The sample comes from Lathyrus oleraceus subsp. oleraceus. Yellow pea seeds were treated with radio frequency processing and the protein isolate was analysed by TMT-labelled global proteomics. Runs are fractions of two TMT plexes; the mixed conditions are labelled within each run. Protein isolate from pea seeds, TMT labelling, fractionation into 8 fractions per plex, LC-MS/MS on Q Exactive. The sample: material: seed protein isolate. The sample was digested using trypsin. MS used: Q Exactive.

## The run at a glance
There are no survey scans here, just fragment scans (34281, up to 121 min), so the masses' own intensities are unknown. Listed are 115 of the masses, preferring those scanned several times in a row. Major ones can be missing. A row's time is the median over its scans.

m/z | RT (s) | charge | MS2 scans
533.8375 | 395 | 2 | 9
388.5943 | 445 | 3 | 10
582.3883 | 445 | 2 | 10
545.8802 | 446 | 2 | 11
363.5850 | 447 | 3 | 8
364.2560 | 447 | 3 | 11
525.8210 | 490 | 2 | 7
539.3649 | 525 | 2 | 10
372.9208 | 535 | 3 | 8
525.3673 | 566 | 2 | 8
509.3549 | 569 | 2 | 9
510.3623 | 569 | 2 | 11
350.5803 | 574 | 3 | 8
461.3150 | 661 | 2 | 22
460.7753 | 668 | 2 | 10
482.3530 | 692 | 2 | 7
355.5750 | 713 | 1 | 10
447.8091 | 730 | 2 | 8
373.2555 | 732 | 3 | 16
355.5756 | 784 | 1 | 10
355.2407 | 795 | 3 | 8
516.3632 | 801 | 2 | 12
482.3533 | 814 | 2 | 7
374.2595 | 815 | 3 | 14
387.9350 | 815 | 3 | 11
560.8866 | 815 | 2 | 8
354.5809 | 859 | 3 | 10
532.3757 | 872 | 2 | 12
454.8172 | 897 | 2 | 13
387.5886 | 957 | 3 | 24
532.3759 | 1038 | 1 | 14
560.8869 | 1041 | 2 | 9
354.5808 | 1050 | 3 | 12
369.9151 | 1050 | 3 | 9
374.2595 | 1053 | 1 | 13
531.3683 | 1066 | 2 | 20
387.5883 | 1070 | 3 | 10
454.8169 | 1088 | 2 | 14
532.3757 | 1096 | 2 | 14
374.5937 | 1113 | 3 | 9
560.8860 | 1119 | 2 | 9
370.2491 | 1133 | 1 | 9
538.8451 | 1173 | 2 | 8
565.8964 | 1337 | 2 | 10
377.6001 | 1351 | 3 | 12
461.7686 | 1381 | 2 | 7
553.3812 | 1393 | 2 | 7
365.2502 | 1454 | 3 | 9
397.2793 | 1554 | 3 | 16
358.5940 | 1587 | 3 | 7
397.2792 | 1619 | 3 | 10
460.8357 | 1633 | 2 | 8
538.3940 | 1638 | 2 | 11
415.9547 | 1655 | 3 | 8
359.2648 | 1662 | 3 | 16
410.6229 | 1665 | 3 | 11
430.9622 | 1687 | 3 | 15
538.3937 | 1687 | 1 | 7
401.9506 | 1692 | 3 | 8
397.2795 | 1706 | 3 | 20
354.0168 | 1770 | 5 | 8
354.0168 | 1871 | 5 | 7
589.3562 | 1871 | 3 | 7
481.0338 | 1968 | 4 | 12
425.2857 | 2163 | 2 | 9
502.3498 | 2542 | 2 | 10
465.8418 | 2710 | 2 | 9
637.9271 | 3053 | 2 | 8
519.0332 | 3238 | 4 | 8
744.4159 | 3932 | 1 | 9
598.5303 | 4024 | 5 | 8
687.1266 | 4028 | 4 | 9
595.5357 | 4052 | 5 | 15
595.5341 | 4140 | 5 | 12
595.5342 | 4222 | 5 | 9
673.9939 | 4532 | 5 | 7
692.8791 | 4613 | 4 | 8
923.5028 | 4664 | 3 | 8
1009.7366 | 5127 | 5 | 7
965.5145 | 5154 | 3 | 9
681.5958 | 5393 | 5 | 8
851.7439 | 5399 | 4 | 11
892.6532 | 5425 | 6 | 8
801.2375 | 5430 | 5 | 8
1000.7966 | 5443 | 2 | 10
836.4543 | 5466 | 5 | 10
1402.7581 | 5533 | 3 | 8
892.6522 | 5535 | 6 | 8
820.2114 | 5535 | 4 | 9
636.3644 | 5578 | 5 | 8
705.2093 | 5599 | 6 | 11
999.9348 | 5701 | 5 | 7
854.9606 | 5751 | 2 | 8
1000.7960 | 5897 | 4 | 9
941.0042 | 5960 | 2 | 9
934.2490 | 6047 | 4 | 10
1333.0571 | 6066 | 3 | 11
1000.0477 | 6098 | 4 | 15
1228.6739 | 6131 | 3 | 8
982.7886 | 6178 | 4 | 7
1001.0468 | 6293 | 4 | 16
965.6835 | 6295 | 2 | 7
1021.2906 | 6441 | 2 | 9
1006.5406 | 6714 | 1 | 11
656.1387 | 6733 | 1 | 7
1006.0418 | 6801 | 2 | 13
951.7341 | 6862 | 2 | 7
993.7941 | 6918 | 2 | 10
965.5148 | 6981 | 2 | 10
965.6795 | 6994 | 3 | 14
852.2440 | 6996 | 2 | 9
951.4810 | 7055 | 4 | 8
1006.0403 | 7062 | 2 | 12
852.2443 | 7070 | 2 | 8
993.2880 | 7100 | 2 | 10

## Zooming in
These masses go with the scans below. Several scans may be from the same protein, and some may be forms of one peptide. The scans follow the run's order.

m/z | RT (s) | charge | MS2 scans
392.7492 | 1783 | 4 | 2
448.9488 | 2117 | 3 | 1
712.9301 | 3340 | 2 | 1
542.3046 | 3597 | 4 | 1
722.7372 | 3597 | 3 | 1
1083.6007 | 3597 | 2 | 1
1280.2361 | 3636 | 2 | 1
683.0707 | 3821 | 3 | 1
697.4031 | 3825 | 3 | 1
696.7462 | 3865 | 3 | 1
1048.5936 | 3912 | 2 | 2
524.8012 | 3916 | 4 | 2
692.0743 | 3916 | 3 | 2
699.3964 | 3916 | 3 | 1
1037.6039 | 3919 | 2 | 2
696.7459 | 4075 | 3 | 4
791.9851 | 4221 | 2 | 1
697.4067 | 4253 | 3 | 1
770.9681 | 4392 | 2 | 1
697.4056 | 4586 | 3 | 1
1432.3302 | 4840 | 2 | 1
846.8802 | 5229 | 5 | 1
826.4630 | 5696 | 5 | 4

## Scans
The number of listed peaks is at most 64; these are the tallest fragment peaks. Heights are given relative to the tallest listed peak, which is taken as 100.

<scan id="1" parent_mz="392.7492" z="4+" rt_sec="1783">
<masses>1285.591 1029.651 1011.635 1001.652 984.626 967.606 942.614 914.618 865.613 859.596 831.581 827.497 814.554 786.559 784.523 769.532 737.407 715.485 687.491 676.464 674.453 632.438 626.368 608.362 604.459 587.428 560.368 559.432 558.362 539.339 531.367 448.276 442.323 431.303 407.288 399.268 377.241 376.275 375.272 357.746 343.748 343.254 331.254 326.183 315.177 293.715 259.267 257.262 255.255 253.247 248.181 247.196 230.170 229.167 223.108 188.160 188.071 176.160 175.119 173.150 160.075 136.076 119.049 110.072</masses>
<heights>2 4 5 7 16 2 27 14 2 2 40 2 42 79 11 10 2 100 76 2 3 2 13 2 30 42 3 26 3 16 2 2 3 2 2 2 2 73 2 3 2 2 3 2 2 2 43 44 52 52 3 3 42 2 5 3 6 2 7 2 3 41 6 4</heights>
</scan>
Possible sequences:
* [TMT6plex]-K[TMT6plex]QVQSYK[TMT6plex] 0.99
Annotation:
mz,ion
136.08,immonium Y
230.17,whole tag
376.28,y(1)
399.27,b(3)-NH3++
539.34,y(2)
559.43,a(1)
587.43,b(1)
608.36,y(3)-H2O
626.37,y(3)
687.49,a(2)
715.49,b(2)
737.41,y(4)-NH3
786.56,a(3)
814.55,b(3)
914.62,a(4)
942.61,b(4)
1001.65,a(5)
1011.64,b(5)-H2O
1029.65,b(5)

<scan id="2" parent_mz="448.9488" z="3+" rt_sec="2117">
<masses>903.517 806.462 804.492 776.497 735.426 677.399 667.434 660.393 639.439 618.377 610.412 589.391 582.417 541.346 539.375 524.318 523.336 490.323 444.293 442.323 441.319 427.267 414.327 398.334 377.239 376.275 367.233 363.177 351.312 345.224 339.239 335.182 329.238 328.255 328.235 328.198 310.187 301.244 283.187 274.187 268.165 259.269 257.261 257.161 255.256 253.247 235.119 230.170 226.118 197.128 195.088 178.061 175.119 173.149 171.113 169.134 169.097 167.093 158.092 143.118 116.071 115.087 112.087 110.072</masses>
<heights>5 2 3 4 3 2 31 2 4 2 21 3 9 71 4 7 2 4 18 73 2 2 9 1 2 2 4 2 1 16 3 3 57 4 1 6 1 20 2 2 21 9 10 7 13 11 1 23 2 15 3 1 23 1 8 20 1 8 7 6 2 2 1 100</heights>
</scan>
Possible sequences:
* [TMT6plex]-VIPAGHPVAVR 0.99
Annotation:
mz,ion
110.07,immonium H
112.09,immonium R-NH3
143.12,VA-CO internal
158.09,y(1)-NH3
167.09,GH-CO internal
169.10,PA internal
169.13,PV-CO internal
171.11,VA internal
175.12,y(1)
195.09,GH internal
197.13,PV internal
226.12,PAG internal
230.17,whole tag
235.12,HP internal
257.16,y(2)-NH3
268.17,PVA internal
274.19,y(2)
301.24,a(1)
328.20,y(3)-NH3
329.24,b(1)
345.22,y(3)
363.18,PAGH internal
367.23,PVAV internal
414.33,a(2)
427.27,y(4)-NH3
442.32,b(2)
444.29,y(4)
524.32,y(5)-NH3
539.38,b(3)
541.35,y(5)
582.42,a(4)
610.41,b(4)
639.44,a(5)
667.43,b(5)
735.43,y(7)
776.50,a(6)
804.49,b(6)
806.46,y(8)
903.52,y(9)

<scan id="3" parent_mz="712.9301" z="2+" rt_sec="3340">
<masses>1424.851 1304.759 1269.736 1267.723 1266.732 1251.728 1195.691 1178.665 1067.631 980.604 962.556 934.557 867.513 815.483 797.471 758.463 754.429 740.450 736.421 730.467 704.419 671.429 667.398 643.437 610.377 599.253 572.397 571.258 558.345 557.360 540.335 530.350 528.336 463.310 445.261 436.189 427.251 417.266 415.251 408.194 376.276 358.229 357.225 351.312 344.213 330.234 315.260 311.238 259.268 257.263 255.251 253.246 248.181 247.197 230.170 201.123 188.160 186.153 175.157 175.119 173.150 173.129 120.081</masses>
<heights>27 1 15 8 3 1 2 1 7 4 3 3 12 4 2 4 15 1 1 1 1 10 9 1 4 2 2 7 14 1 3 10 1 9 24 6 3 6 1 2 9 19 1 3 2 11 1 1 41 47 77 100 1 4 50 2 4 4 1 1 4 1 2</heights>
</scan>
Possible sequences:
* [TMT6plex]-QSILSGFSK[TMT6plex] 0.99
Annotation:
mz,ion
120.08,immonium F
230.17,whole tag
330.23,a(1)
358.23,b(1)
376.28,y(1)
417.27,a(2)
427.25,b(2)-H2O
445.26,b(2)
463.31,y(2)
530.35,a(3)
540.34,b(3)-H2O
558.35,b(3)
610.38,y(3)
643.44,a(4)
667.40,y(4)
671.43,b(4)
704.42,precursor-NH3++
730.47,a(5)
736.42,y(5)-H2O
740.45,b(5)-H2O
754.43,y(5)
758.46,b(5)
797.47,b(6)-H2O
815.48,b(6)
867.51,y(6)
934.56,a(7)
962.56,b(7)
980.60,y(7)
1067.63,y(8)
1424.85,precursor

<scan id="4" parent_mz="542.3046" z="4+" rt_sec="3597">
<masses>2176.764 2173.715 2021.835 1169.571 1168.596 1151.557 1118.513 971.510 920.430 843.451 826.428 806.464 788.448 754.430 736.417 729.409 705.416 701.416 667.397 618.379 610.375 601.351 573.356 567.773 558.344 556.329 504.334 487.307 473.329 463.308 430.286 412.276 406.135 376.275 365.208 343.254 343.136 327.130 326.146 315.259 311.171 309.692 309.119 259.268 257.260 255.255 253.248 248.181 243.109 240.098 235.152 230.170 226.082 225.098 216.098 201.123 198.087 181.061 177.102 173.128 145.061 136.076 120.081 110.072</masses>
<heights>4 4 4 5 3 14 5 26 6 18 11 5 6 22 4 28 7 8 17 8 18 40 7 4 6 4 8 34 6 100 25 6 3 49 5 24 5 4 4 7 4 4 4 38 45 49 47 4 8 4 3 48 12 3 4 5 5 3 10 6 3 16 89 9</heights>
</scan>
Compared with scan 3, the neutral mass is about 741.34 Da heavier. Recurring here: scan 3's y(1), y(2), y(3), y(4) and y(5).
Possible sequences:
* [TMT6plex]-LSGNQNQQSILSGFSK[TMT6plex] 0.99
Annotation:
mz,ion
120.08,immonium F
145.06,SG internal
173.13,SI-CO internal
198.09,QS-H2O internal
201.12,SI internal
216.10,QS internal
230.17,whole tag
243.11,NQ internal
315.26,a(1)
343.25,b(1)
376.28,y(1)
412.28,b(2)-H2O
430.29,b(2)
463.31,y(2)
487.31,b(3)
573.36,a(4)
601.35,b(4)
610.38,y(3)
667.40,y(4)
701.42,a(5)
729.41,b(5)
736.42,y(5)-H2O
754.43,y(5)
826.43,b(6)-NH3
843.45,b(6)
971.51,b(7)
1168.60,b(9)-H2O
1169.57,b(9)-NH3

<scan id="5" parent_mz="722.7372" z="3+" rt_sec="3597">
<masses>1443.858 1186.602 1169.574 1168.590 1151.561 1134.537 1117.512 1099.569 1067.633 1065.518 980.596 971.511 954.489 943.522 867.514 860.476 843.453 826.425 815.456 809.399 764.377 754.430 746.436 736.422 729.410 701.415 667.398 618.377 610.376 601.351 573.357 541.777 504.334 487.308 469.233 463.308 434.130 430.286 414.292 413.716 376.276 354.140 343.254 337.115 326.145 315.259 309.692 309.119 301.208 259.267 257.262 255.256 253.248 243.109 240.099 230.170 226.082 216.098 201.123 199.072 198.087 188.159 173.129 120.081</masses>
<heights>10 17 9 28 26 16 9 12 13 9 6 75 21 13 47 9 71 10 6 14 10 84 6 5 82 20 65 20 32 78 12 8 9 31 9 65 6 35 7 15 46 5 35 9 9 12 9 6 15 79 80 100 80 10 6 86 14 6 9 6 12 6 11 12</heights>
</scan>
The same neutral mass as scan 4, in a different charge state and at about the same time. The peaks in common include that scan's b(5), b(6), b(7), y(1), y(2), y(3), y(4) and y(5).
Possible sequences:
* [TMT6plex]-LSGNQNQQSILSGFSK[TMT6plex] 0.99
Annotation:
mz,ion
120.08,immonium F
173.13,SI-CO internal
198.09,QS-H2O internal
201.12,SI internal
216.10,QS internal
230.17,whole tag
243.11,NQ internal
315.26,a(1)
343.25,b(1)
376.28,y(1)
430.29,b(2)
463.31,y(2)
487.31,b(3)
573.36,a(4)
601.35,b(4)
610.38,y(3)
667.40,y(4)
701.42,a(5)
729.41,b(5)
736.42,y(5)-H2O
754.43,y(5)
815.46,a(6)
826.43,b(6)-NH3
843.45,b(6)
867.51,y(6)
943.52,a(7)
954.49,b(7)-NH3
971.51,b(7)
980.60,y(7)
1067.63,y(8)
1099.57,b(8)
1168.59,b(9)-H2O
1169.57,b(9)-NH3
1186.60,b(9)

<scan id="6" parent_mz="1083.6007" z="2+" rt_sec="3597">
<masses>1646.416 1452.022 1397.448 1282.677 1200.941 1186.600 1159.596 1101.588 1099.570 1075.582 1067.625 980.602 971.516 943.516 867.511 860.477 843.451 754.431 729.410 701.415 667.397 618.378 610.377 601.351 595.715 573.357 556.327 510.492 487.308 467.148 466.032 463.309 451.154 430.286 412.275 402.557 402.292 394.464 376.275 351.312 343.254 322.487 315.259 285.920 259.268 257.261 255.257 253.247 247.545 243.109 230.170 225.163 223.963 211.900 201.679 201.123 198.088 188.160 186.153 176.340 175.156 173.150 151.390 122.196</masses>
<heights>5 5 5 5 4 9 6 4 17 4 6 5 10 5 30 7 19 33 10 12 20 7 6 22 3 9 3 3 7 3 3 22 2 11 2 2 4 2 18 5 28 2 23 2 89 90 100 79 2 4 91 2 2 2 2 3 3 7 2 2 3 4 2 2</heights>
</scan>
Same neutral mass as scan 4, in a different charge state and at about the same time. Recurring here: that scan's b(5), b(6), b(7), y(1), y(2), y(3), y(4) and y(5).
Possible sequences:
* [TMT6plex]-LSGNQNQQSILSGFSK[TMT6plex] 0.99
Annotation:
mz,ion
230.17,whole tag
315.26,a(1)
343.25,b(1)
376.28,y(1)
402.29,a(2)
412.28,b(2)-H2O
430.29,b(2)
463.31,y(2)
487.31,b(3)
573.36,a(4)
601.35,b(4)
610.38,y(3)
667.40,y(4)
701.42,a(5)
729.41,b(5)
754.43,y(5)
843.45,b(6)
867.51,y(6)
943.52,a(7)
971.52,b(7)
980.60,y(7)
1067.63,y(8)
1099.57,b(8)
1186.60,b(9)

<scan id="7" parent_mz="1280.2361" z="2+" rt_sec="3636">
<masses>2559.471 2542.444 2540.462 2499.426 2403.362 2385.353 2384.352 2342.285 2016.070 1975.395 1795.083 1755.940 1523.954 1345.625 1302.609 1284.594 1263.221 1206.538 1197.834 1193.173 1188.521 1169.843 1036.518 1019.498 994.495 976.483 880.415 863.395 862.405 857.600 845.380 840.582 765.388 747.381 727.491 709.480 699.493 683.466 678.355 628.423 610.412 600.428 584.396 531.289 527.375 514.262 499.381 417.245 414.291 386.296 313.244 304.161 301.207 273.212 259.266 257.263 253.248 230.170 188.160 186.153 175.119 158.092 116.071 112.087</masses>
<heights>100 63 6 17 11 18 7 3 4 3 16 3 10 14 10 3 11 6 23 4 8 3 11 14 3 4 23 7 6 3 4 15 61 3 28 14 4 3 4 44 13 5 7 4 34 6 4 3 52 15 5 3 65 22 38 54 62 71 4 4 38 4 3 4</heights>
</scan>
Possible sequences:
* [TMT6plex]-AILTVLK[TMT6plex]PNDRDSFNLER 0.99
Annotation:
mz,ion
112.09,immonium R-NH3
158.09,y(1)-NH3
175.12,y(1)
230.17,whole tag
273.21,a(1)
301.21,b(1)
304.16,y(2)
386.30,a(2)
414.29,b(2)
417.25,y(3)
499.38,a(3)
514.26,y(4)-NH3
527.38,b(3)
531.29,y(4)
600.43,a(4)
610.41,b(4)-H2O
628.42,b(4)
678.36,y(5)
699.49,a(5)
709.48,b(5)-H2O
727.49,b(5)
747.38,y(6)-H2O
765.39,y(6)
840.58,b(6)
862.41,y(7)-H2O
863.40,y(7)-NH3
880.42,y(7)
1019.50,y(8)-NH3
1036.52,y(8)
1169.84,a(7)
1193.17,b(17)++
1197.83,b(7)
1523.95,b(10)
1795.08,b(12)
2016.07,y(15)-NH3
2385.35,b(17)
2559.47,precursor

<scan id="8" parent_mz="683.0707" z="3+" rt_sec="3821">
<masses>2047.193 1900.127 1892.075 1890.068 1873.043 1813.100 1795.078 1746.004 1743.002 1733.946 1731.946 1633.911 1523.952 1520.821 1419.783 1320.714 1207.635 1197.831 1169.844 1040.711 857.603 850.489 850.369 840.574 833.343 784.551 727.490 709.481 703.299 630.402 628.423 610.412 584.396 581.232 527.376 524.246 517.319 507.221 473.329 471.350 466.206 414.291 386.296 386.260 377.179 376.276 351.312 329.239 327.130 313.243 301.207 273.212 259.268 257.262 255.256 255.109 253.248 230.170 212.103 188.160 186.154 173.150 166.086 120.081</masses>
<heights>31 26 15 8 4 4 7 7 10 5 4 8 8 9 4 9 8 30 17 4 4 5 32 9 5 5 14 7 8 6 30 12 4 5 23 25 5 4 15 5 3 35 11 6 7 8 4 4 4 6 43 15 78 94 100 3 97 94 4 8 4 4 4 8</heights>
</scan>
Compared with scan 7, this peptide measures about 512.27 Da lighter. The peaks in common include that scan's b(2), b(3), b(4), b(5), b(6), b(7), b(10) and b(12). Shifted by that mass: that scan's y(5) to 166.09 (y(1) here), y(8) to 524.25 (y(4) here).
Possible sequences:
* [TMT6plex]-AILTVLK[TMT6plex]PNDRDSF 0.99
Annotation:
mz,ion
120.08,immonium F
166.09,y(1)
230.17,whole tag
273.21,a(1)
301.21,b(1)
327.13,PND internal
386.30,a(2)
414.29,b(2)
507.22,y(4)-NH3
524.25,y(4)
527.38,b(3)
610.41,b(4)-H2O
628.42,b(4)
709.48,b(5)-H2O
727.49,b(5)
833.34,y(7)-NH3
840.57,b(6)
850.37,y(7)
1169.84,a(7)
1197.83,b(7)
1207.64,y(8)
1320.71,y(9)
1419.78,y(10)
1520.82,y(11)
1523.95,b(10)
1633.91,y(12)
1795.08,b(12)
2047.19,precursor

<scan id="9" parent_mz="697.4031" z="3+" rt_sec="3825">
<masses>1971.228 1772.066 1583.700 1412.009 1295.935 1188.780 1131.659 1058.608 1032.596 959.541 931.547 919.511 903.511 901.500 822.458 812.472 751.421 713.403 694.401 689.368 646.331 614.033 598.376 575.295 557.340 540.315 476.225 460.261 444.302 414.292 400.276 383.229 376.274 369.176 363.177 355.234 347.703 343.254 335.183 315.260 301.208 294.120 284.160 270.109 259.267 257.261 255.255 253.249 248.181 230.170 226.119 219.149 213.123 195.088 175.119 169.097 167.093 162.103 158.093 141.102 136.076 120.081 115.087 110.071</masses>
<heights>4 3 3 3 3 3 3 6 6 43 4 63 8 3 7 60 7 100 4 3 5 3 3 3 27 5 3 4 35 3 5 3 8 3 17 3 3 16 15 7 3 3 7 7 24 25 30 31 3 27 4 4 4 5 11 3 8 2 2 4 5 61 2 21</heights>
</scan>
Possible sequences: no reliable match

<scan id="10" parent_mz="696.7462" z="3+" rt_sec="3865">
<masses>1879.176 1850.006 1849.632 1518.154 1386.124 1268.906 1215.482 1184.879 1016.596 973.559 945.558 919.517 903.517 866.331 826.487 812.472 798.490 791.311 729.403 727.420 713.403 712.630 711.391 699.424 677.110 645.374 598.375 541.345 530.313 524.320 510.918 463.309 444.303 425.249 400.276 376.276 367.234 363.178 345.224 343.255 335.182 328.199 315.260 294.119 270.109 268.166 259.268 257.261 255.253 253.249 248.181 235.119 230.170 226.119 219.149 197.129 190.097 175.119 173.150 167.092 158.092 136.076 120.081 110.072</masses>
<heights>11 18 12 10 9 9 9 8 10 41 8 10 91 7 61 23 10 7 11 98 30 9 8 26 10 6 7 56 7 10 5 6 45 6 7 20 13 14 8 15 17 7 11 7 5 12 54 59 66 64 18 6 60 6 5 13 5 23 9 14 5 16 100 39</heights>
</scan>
Possible sequences: no peptide assigned

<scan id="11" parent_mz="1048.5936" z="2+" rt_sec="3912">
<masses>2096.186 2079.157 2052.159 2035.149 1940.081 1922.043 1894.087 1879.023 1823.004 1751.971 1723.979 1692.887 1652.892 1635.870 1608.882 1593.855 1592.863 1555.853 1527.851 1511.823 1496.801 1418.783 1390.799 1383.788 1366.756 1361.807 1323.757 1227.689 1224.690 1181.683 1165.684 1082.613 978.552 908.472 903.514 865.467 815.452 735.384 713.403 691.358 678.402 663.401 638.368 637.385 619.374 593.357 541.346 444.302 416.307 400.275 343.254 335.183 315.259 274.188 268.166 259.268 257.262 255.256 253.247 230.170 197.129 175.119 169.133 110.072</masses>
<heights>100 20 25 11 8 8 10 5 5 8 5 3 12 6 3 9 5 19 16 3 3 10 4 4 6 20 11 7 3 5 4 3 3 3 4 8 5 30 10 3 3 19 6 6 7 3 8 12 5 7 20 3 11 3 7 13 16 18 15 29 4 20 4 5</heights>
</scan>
Relative to scan 2, this peptide measures about 751.35 Da heavier. The peaks in common include scan 2's y(1), y(2) and y(9). Shifted by that mass: scan 2's b(5) to 1418.78 (b(12) here), b(6) to 1555.85 (b(13) here).
Possible sequences:
* [TMT6plex]-LTPGDVFVIPAGHPVAVR with a sodium ion in place of a proton (+21.982 Da) (unlocalised) 0.90
Annotation:
mz,ion
110.07,immonium H
175.12,y(1)
230.17,whole tag
268.17,PVA internal
274.19,y(2)
315.26,a(1)
343.25,b(1)
416.31,a(2)
444.30,b(2)
678.40,y(6)
735.38,b(5)
903.51,y(9)
1361.81,y(13)
1390.80,a(12)
1418.78,b(12)
1527.85,a(13)
1555.85,b(13)
1635.87,y(16)-NH3
1652.89,b(14)
1723.98,a(15)
1751.97,b(15)
1823.00,b(16)
2096.19,precursor

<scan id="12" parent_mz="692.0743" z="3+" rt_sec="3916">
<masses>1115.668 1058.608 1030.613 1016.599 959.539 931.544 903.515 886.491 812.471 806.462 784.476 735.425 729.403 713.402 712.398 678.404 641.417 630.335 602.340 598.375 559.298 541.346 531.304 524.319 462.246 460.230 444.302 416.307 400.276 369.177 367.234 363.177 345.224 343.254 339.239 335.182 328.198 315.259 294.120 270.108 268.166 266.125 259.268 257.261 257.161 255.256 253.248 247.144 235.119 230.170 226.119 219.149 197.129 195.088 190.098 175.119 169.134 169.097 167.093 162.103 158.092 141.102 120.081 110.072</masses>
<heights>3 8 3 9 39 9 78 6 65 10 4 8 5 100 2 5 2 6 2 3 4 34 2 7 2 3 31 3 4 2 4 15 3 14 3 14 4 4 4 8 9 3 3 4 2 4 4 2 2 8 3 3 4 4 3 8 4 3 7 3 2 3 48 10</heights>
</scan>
Against scan 11, this peptide measures about 21.97 Da lighter. Recurring here: that scan's b(1), b(2), y(1), y(6) and y(9). Moved by the same mass: scan 11's b(5) to 713.40.
Possible sequences:
* [TMT6plex]-LTPGDVFVIPAGHPVAVR 0.99
Annotation:
mz,ion
110.07,immonium H
120.08,immonium F
141.10,PA-CO internal
158.09,y(1)-NH3
167.09,GH-CO internal
169.10,PA internal
169.13,PV-CO internal
175.12,y(1)
195.09,GH internal
197.13,PV internal
219.15,VF-CO internal
226.12,PAG internal
230.17,whole tag
235.12,HP internal
247.14,VF internal
257.16,y(2)-NH3
266.13,AGH internal
268.17,PVA internal
270.11,PGD internal
315.26,a(1)
328.20,y(3)-NH3
343.25,b(1)
345.22,y(3)
363.18,PAGH internal
367.23,PVAV internal
369.18,PGDV internal
416.31,a(2)
444.30,b(2)
460.23,PAGHP internal
524.32,y(5)-NH3
559.30,PAGHPV internal
598.38,b(4)
678.40,y(6)
713.40,b(5)
735.43,y(7)
784.48,a(6)
806.46,y(8)
812.47,b(6)
886.49,y(9)-NH3
903.52,y(9)
931.54,a(7)
959.54,b(7)
1016.60,y(10)
1030.61,a(8)
1058.61,b(8)
1115.67,y(11)

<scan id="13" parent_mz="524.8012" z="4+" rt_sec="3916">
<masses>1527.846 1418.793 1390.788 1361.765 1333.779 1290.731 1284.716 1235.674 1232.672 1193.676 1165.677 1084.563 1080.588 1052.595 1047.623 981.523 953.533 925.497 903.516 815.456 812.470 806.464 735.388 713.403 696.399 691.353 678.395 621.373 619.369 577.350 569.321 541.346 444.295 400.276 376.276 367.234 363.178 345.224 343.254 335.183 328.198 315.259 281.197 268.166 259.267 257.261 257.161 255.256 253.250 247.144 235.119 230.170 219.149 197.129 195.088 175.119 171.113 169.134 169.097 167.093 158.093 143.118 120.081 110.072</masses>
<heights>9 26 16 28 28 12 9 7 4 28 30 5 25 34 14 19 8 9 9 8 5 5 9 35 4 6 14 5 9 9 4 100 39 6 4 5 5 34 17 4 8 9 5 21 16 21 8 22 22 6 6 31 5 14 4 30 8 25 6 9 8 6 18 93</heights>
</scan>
The same neutral mass and time as scan 11, whose b(2), b(5), b(12), y(6) and y(9) recur. So this is probably the same peptide, although on its own this scan gives no match.
Possible sequences: no reliable match

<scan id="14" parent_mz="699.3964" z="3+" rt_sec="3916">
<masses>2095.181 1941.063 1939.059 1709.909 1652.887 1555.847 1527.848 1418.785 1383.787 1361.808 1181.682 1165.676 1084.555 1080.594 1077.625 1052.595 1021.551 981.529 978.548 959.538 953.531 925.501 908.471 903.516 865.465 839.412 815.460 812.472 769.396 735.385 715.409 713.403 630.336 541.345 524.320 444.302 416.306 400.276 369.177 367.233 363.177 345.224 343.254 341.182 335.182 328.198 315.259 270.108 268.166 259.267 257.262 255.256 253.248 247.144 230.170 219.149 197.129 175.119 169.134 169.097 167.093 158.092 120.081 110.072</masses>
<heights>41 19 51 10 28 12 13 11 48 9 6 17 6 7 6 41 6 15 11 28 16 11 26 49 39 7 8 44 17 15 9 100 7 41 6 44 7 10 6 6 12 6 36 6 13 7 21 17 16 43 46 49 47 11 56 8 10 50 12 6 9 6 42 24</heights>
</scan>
Same neutral mass as scan 11, at another charge and at about the same time. The peaks in common include that scan's b(2), b(5), b(12), b(13), b(14), y(1), y(9) and y(13).
Possible sequences:
* [TMT6plex]-LTPGDVFVIPAGHPVAVR plus a sodium ion in place of a proton (+21.982 Da), site not determined 0.90
Annotation:
mz,ion
110.07,immonium H
120.08,immonium F
158.09,y(1)-NH3
175.12,y(1)
230.17,whole tag
268.17,PVA internal
315.26,a(1)
328.20,y(3)-NH3
343.25,b(1)
345.22,y(3)
363.18,PAGH internal
367.23,PVAV internal
416.31,a(2)
444.30,b(2)
524.32,y(5)-NH3
735.39,b(5)
903.52,y(9)
953.53,a(7)
981.53,b(7)
1052.60,a(8)
1080.59,b(8)
1361.81,y(13)
1418.79,b(12)
1527.85,a(13)
1555.85,b(13)
1652.89,b(14)

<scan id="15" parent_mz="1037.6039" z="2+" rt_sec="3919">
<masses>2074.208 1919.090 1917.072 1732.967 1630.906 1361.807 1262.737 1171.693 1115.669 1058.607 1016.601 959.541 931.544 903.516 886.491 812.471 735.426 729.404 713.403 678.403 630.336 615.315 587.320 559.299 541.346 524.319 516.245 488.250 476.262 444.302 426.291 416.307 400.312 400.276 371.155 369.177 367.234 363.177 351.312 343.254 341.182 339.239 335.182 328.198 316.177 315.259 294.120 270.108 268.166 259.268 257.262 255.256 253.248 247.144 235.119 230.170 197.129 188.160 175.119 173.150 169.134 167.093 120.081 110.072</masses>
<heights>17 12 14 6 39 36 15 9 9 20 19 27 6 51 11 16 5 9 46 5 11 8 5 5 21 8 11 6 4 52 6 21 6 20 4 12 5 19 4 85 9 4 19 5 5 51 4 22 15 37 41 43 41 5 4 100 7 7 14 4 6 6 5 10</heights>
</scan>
Same neutral mass as scan 12, in a different charge state and at about the same time. Shared peaks include scan 12's b(7), b(8), y(1), y(6), y(7), y(9), y(10) and y(11).
Possible sequences:
* [TMT6plex]-LTPGDVFVIPAGHPVAVR 0.99
Annotation:
mz,ion
110.07,immonium H
120.08,immonium F
169.13,PV-CO internal
175.12,y(1)
197.13,PV internal
230.17,whole tag
235.12,HP internal
247.14,VF internal
268.17,PVA internal
270.11,PGD internal
315.26,a(1)
328.20,y(3)-NH3
343.25,b(1)
363.18,PAGH internal
367.23,PVAV internal
369.18,PGDV internal
371.16,TPGD internal
416.31,a(2)
426.29,b(2)-H2O
444.30,b(2)
516.25,PGDVF internal
524.32,y(5)-NH3
559.30,PAGHPV internal
615.32,PGDVFV internal
678.40,y(6)
713.40,b(5)
735.43,y(7)
812.47,b(6)
886.49,y(9)-NH3
903.52,y(9)
931.54,a(7)
959.54,b(7)
1016.60,y(10)
1058.61,b(8)
1115.67,y(11)
1171.69,b(9)
1262.74,y(12)
1361.81,y(13)
1630.91,b(14)
2074.21,precursor

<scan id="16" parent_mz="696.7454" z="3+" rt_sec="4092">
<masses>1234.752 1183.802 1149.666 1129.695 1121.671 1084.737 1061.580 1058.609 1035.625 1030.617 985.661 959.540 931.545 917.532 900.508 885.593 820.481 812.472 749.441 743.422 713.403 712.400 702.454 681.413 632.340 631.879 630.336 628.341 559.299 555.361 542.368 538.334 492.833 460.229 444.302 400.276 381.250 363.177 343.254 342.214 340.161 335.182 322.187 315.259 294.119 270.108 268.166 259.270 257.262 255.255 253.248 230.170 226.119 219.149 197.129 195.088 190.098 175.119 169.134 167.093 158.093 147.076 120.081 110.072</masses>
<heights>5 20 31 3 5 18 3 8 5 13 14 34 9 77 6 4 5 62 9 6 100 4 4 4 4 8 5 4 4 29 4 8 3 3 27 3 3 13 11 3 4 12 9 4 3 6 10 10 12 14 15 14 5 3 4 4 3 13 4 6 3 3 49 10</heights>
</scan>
Possible sequences: not identified

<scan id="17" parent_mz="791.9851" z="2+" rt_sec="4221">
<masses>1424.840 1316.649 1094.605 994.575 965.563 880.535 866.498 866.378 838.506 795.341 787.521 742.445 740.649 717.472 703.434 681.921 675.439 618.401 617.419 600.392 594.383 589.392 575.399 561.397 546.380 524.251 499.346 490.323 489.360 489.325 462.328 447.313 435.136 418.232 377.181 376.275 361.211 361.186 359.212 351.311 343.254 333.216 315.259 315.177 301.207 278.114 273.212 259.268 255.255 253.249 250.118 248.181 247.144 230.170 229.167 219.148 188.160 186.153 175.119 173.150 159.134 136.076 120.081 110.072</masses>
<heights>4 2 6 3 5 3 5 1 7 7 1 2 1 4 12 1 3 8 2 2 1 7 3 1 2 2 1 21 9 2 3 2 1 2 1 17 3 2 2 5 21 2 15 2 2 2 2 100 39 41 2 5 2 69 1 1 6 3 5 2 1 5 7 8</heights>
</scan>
Possible sequences:
* [TMT6plex]-IFVNYVEIK[TMT6plex] 0.99
Annotation:
mz,ion
120.08,immonium F
136.08,immonium Y
230.17,whole tag
315.26,a(1)
343.25,b(1)
361.19,FVN internal
376.28,y(1)
377.18,VNY internal
462.33,a(2)
489.36,y(2)
490.32,b(2)
524.25,FVNY internal
561.40,a(3)
589.39,b(3)
600.39,y(3)-H2O
618.40,y(3)
675.44,a(4)
703.43,b(4)
717.47,y(4)
838.51,a(5)
866.50,b(5)
880.54,y(5)
965.56,b(6)
994.58,y(6)
1094.61,b(7)

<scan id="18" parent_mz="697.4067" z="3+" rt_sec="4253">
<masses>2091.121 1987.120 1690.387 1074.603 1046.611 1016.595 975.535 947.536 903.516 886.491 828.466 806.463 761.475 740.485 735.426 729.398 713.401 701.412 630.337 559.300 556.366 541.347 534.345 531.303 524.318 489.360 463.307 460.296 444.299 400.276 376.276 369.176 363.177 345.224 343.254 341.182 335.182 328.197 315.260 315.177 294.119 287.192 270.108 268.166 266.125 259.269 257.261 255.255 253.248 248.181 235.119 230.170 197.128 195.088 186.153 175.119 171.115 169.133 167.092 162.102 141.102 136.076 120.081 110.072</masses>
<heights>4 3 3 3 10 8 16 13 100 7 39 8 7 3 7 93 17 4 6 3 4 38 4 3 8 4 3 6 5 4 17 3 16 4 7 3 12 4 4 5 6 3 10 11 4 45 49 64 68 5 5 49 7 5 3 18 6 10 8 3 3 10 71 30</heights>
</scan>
Possible sequences:
* [TMT6plex]-LTP[Oxidation]GDVFVIPAGHPVAVR 0.35
Annotation:
mz,ion
110.07,immonium H
120.08,immonium F
167.09,GH-CO internal
169.13,PV-CO internal
175.12,y(1)
195.09,GH internal
197.13,PV internal
230.17,whole tag
235.12,HP internal
266.13,AGH internal
268.17,PVA internal
315.26,a(1)
328.20,y(3)-NH3
343.25,b(1)
345.22,y(3)
363.18,PAGH internal
444.30,b(2)
524.32,y(5)-NH3
541.35,y(5)
559.30,PAGHPV internal
729.40,b(5)
735.43,y(7)
806.46,y(8)
828.47,b(6)
886.49,y(9)-NH3
903.52,y(9)
947.54,a(7)
975.54,b(7)
1016.60,y(10)
1046.61,a(8)
1074.60,b(8)

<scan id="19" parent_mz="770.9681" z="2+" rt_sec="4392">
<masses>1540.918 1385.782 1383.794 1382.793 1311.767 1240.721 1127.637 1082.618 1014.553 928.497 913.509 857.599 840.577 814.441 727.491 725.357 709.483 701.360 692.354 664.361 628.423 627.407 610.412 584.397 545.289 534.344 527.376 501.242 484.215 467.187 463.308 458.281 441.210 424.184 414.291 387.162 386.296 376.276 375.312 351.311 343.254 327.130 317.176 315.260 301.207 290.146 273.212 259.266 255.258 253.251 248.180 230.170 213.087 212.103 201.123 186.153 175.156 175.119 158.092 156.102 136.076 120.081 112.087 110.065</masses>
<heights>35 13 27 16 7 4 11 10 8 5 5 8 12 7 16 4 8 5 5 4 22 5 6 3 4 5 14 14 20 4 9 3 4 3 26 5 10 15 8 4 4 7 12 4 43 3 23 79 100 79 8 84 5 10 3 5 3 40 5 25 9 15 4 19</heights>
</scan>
Relative to scan 8, this peptide measures about 506.27 Da lighter. Shared peaks include scan 8's b(1), b(2), b(3), b(4), b(5) and b(6). Moved by the same mass: that scan's y(8) to 701.36 (y(5) here), y(9) to 814.44 (y(6) here), y(10) to 913.51 (y(7) here), y(11) to 1014.55 (y(8) here), y(12) to 1127.64 (y(9) here).
Possible sequences:
* [TMT6plex]-AILTVLK[Lactyl]PNDR 0.75
Annotation:
mz,ion
112.09,immonium R-NH3
158.09,y(1)-NH3
175.12,y(1)
230.17,whole tag
273.21,a(1)
290.15,y(2)
301.21,b(1)
327.13,PND internal
386.30,a(2)
387.16,y(3)-NH3
414.29,b(2)
484.22,y(4)-NH3
501.24,y(4)
527.38,b(3)
610.41,b(4)-H2O
628.42,b(4)
701.36,y(5)
709.48,b(5)-H2O
727.49,b(5)
814.44,y(6)
840.58,b(6)
913.51,y(7)
1014.55,y(8)
1127.64,y(9)
1240.72,y(10)
1540.92,precursor

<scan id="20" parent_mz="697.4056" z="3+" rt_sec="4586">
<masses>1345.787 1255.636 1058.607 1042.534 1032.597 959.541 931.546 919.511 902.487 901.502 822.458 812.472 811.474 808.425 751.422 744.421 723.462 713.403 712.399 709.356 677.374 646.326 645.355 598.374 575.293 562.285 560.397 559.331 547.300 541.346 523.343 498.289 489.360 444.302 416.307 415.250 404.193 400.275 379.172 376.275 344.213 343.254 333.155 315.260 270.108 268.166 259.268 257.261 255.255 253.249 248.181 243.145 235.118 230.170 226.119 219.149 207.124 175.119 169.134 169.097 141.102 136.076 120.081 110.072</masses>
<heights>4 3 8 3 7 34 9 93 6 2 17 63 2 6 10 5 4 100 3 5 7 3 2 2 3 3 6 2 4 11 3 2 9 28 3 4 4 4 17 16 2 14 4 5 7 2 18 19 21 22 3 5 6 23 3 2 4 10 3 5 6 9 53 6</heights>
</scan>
Relative to scan 12, this peptide measures about 15.99 Da heavier. Recurring here: scan 12's b(1), b(2), b(4), b(5), b(6), b(7), b(8) and y(1). Moved by the same mass: that scan's y(7) to 751.42, y(8) to 822.46, y(9) to 919.51, y(10) to 1032.60.
Possible sequences:
* [TMT6plex]-LTPGDVFVIPAGH[Oxidation]PVAVR 0.55
Annotation:
mz,ion
110.07,immonium H
120.08,immonium F
141.10,PA-CO internal
169.10,PA internal
175.12,y(1)
226.12,PAG internal
230.17,whole tag
268.17,PVA internal
270.11,PGD internal
315.26,a(1)
343.25,b(1)
379.17,PAGH[Oxidation] internal
416.31,a(2)
444.30,b(2)
523.34,b(3)-H2O
575.29,PAGH[Oxidation]PV internal
598.37,b(4)
677.37,y(6)-NH3
713.40,b(5)
751.42,y(7)
812.47,b(6)
822.46,y(8)
902.49,y(9)-NH3
919.51,y(9)
931.55,a(7)
959.54,b(7)
1032.60,y(10)
1058.61,b(8)

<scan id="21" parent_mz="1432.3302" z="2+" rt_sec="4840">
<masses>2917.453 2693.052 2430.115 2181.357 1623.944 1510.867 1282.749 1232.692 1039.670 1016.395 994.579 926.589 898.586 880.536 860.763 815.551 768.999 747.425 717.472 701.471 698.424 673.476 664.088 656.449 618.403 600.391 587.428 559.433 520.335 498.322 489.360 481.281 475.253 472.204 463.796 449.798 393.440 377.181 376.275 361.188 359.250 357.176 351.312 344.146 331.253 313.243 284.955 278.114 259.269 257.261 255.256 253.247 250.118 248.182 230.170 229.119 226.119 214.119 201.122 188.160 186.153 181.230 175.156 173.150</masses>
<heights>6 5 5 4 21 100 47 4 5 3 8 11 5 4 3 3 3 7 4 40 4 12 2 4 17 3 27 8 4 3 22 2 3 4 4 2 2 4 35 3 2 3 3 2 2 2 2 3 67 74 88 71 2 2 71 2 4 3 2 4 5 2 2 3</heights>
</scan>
Against scan 17, this peptide measures about 1280.69 Da heavier. Shared peaks include that scan's y(1), y(2), y(3), y(4), y(5) and y(6). Moved by the same mass: that scan's b(1) to 1623.94 (b(10) here).
Possible sequences:
* [TMT6plex]-K[TMT6plex]NPQLQDLDIFVNYVEIK[TMT6plex] 0.99
Annotation:
mz,ion
201.12,DL-CO internal
214.12,VN internal
226.12,PQ internal
229.12,DL internal
230.17,whole tag
250.12,NY-CO internal
278.11,NY internal
344.15,DLD internal
357.18,LQD internal
359.25,y(1)-NH3
361.19,FVN internal
376.28,y(1)
377.18,VNY internal
472.20,QDLD internal
475.25,DIFV internal
489.36,y(2)
559.43,a(1)
587.43,b(1)
600.39,y(3)-H2O
618.40,y(3)
673.48,a(2)
701.47,b(2)
717.47,y(4)
747.43,b(9)-NH3++
880.54,y(5)
898.59,a(4)
926.59,b(4)
994.58,y(6)
1039.67,b(5)
1282.75,b(7)
1510.87,b(9)
1623.94,b(10)

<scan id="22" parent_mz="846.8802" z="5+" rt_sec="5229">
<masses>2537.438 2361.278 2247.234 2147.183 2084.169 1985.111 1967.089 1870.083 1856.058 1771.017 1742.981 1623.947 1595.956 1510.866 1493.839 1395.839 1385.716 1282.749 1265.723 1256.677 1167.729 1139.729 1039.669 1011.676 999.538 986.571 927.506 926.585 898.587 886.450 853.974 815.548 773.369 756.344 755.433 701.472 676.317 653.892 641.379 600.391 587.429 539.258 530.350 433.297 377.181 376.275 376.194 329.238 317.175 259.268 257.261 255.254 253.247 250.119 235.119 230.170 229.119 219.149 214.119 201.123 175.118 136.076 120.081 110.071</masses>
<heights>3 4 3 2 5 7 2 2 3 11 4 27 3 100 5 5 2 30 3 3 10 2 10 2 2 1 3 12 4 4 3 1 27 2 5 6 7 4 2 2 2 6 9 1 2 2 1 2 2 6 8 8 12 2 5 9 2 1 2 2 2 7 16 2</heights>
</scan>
Against scan 21, the neutral mass is about 1366.72 Da heavier. Recurring here: scan 21's b(1), b(2), b(4), b(5), b(7), b(9) and b(10). Moved by the same mass: that scan's y(1) to 1742.98 (y(13) here), y(2) to 1856.06 (y(14) here), y(3) to 1985.11 (y(15) here), y(4) to 2084.17 (y(16) here), y(5) to 2247.23 (y(17) here).
Possible sequences:
* [TMT6plex]-K[TMT6plex]NPQLQDLDIFVNYVEIK[TMT6plex]EGSLLLPHYNSR 0.99
Annotation:
mz,ion
110.07,immonium H
120.08,immonium F
136.08,immonium Y
175.12,y(1)
201.12,SL internal
214.12,VN internal
229.12,DL internal
230.17,whole tag
235.12,PH internal
376.19,y(3)
377.18,VNY internal
539.26,y(4)
587.43,b(1)
600.39,EIK[TMT6plex] internal
676.32,y(5)
701.47,b(2)
756.34,y(6)-NH3
773.37,y(6)
886.45,y(7)
898.59,a(4)
926.59,b(4)
999.54,y(8)
1011.68,a(5)
1039.67,b(5)
1139.73,a(6)
1167.73,b(6)
1256.68,y(11)
1265.72,b(7)-NH3
1282.75,b(7)
1385.72,y(12)
1395.84,b(8)
1493.84,b(9)-NH3
1510.87,b(9)
1595.96,a(10)
1623.95,b(10)
1742.98,y(13)
1771.02,b(11)
1856.06,y(14)
1870.08,b(12)
1967.09,b(13)-NH3
1985.11,y(15)
2084.17,y(16)
2147.18,b(14)
2247.23,y(17)
2361.28,y(18)

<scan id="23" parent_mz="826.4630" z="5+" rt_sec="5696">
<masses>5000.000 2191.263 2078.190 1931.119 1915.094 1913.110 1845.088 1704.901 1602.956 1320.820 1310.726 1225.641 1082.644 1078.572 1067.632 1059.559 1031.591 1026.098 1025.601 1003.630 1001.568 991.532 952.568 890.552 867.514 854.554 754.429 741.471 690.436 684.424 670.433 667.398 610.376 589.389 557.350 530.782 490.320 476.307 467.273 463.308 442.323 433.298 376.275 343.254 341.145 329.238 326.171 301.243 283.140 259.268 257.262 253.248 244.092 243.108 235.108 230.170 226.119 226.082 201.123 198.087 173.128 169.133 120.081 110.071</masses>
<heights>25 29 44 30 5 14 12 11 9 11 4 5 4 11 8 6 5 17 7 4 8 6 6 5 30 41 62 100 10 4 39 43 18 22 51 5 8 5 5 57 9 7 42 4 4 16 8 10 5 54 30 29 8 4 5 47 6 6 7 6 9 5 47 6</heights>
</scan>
Possible sequences:
* [TMT6plex]-VLDLAIPVNRPGQIQSFLLSGNQN[Deamidated]QQSILSGFSK[TMT6plex] 0.15
* [TMT6plex]-VLDLAIPVNRPGQIQSFLLSGN[Deamidated]QNQQSILSGFSK[TMT6plex] 0.10
These differ only in where the modification sits.
Annotation (top candidate):
mz,ion
120.08,immonium F
173.13,LS-CO internal
201.12,LS internal
230.17,whole tag
235.11,SF internal
243.11,NQ internal
244.09,QN[Deamidated] internal
283.14,PGQ internal
301.24,a(1)
329.24,b(1)
376.28,y(1)
442.32,b(2)
463.31,y(2)
467.27,PVNR internal
557.35,b(3)
610.38,y(3)
667.40,y(4)
670.43,b(4)
741.47,b(5)
754.43,y(5)
854.55,b(6)
867.51,y(6)
1067.63,y(8)
1320.82,b(10)
1602.96,b(13)
1913.11,b(16)-H2O
1931.12,b(16)
2078.19,b(17)
2191.26,b(18)

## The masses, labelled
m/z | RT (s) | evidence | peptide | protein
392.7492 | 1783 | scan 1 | [TMT6plex]-K[TMT6plex]QVQSYK[TMT6plex] | Cupin type-1 domain-containing protein (A0A9D5AEW2)
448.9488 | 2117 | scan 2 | [TMT6plex]-VIPAGHPVAVR | Cupin type-1 domain-containing protein (A0A9D5AEW2)
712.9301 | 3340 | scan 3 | [TMT6plex]-QSILSGFSK[TMT6plex] | Cupin type-1 domain-containing protein (A0A9D5AEW2)
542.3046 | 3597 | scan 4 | [TMT6plex]-LSGNQNQQSILSGFSK[TMT6plex] | Cupin type-1 domain-containing protein (A0A9D5AEW2)
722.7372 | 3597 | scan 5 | [TMT6plex]-LSGNQNQQSILSGFSK[TMT6plex] | Cupin type-1 domain-containing protein (A0A9D5AEW2)
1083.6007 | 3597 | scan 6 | [TMT6plex]-LSGNQNQQSILSGFSK[TMT6plex] | Cupin type-1 domain-containing protein (A0A9D5AEW2)
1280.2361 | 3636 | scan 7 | [TMT6plex]-AILTVLK[TMT6plex]PNDRDSFNLER | Cupin type-1 domain-containing protein (A0A9D5AEW2)
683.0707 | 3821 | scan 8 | [TMT6plex]-AILTVLK[TMT6plex]PNDRDSF | Cupin type-1 domain-containing protein (A0A9D5AEW2)
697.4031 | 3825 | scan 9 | unknown | -
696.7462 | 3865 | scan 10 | unknown | -
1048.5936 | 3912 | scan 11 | [TMT6plex]-LTPGDVFVIPAGHPVAVR, carrying a sodium ion in place of a proton (+21.982 Da) at an undetermined site | Cupin type-1 domain-containing protein (A0A9D5AEW2)
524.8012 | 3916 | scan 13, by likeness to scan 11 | [TMT6plex]-LTPGDVFVIPAGHPVAVR with a sodium ion in place of a proton (+21.982 Da); the site is not settled | Cupin type-1 domain-containing protein (A0A9D5AEW2)
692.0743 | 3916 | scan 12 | [TMT6plex]-LTPGDVFVIPAGHPVAVR | Cupin type-1 domain-containing protein (A0A9D5AEW2)
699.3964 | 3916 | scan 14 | [TMT6plex]-LTPGDVFVIPAGHPVAVR with a sodium ion in place of a proton (+21.982 Da) (unlocalised) | Cupin type-1 domain-containing protein (A0A9D5AEW2)
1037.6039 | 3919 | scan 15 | [TMT6plex]-LTPGDVFVIPAGHPVAVR | Cupin type-1 domain-containing protein (A0A9D5AEW2)
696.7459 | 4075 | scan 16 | unknown | -
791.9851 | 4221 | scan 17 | [TMT6plex]-IFVNYVEIK[TMT6plex] | Cupin type-1 domain-containing protein (A0A9D5AEW2)
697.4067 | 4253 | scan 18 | [TMT6plex]-LTP[Oxidation]GDVFVIPAGHPVAVR (only a guess) | Cupin type-1 domain-containing protein (A0A9D5AEW2), if the peptide is right
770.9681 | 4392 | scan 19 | [TMT6plex]-AILTVLK[Lactyl]PNDR (uncertain) | Cupin type-1 domain-containing protein (A0A9D5AEW2), if the peptide is right
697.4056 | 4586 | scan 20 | [TMT6plex]-LTPGDVFVIPAGH[Oxidation]PVAVR (uncertain) | Cupin type-1 domain-containing protein (A0A9D5AEW2), if the peptide is right
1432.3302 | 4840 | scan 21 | [TMT6plex]-K[TMT6plex]NPQLQDLDIFVNYVEIK[TMT6plex] | Cupin type-1 domain-containing protein (A0A9D5AEW2)
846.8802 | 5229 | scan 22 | [TMT6plex]-K[TMT6plex]NPQLQDLDIFVNYVEIK[TMT6plex]EGSLLLPHYNSR | Cupin type-1 domain-containing protein (A0A9D5AEW2)
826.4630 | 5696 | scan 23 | [TMT6plex]-VLDLAIPVNRPGQIQSFLLSGNQN[Deamidated]QQSILSGFSK[TMT6plex] (only a guess) | Cupin type-1 domain-containing protein (A0A9D5AEW2), if the peptide is right

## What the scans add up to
- Scans 1, 2, 3, 4, 5, 6, 7, 8, 11, 12, 14, 15, 17, 21 and 22: 10 peptides of Cupin type-1 domain-containing protein (KIW84_050650, A0A9D5AEW2). These scans cover residues 104-121, 164-179, 277-306, 350-356 and 359-376 of its 463 residues. Scans 18, 19, 20 and 23 may belong here too.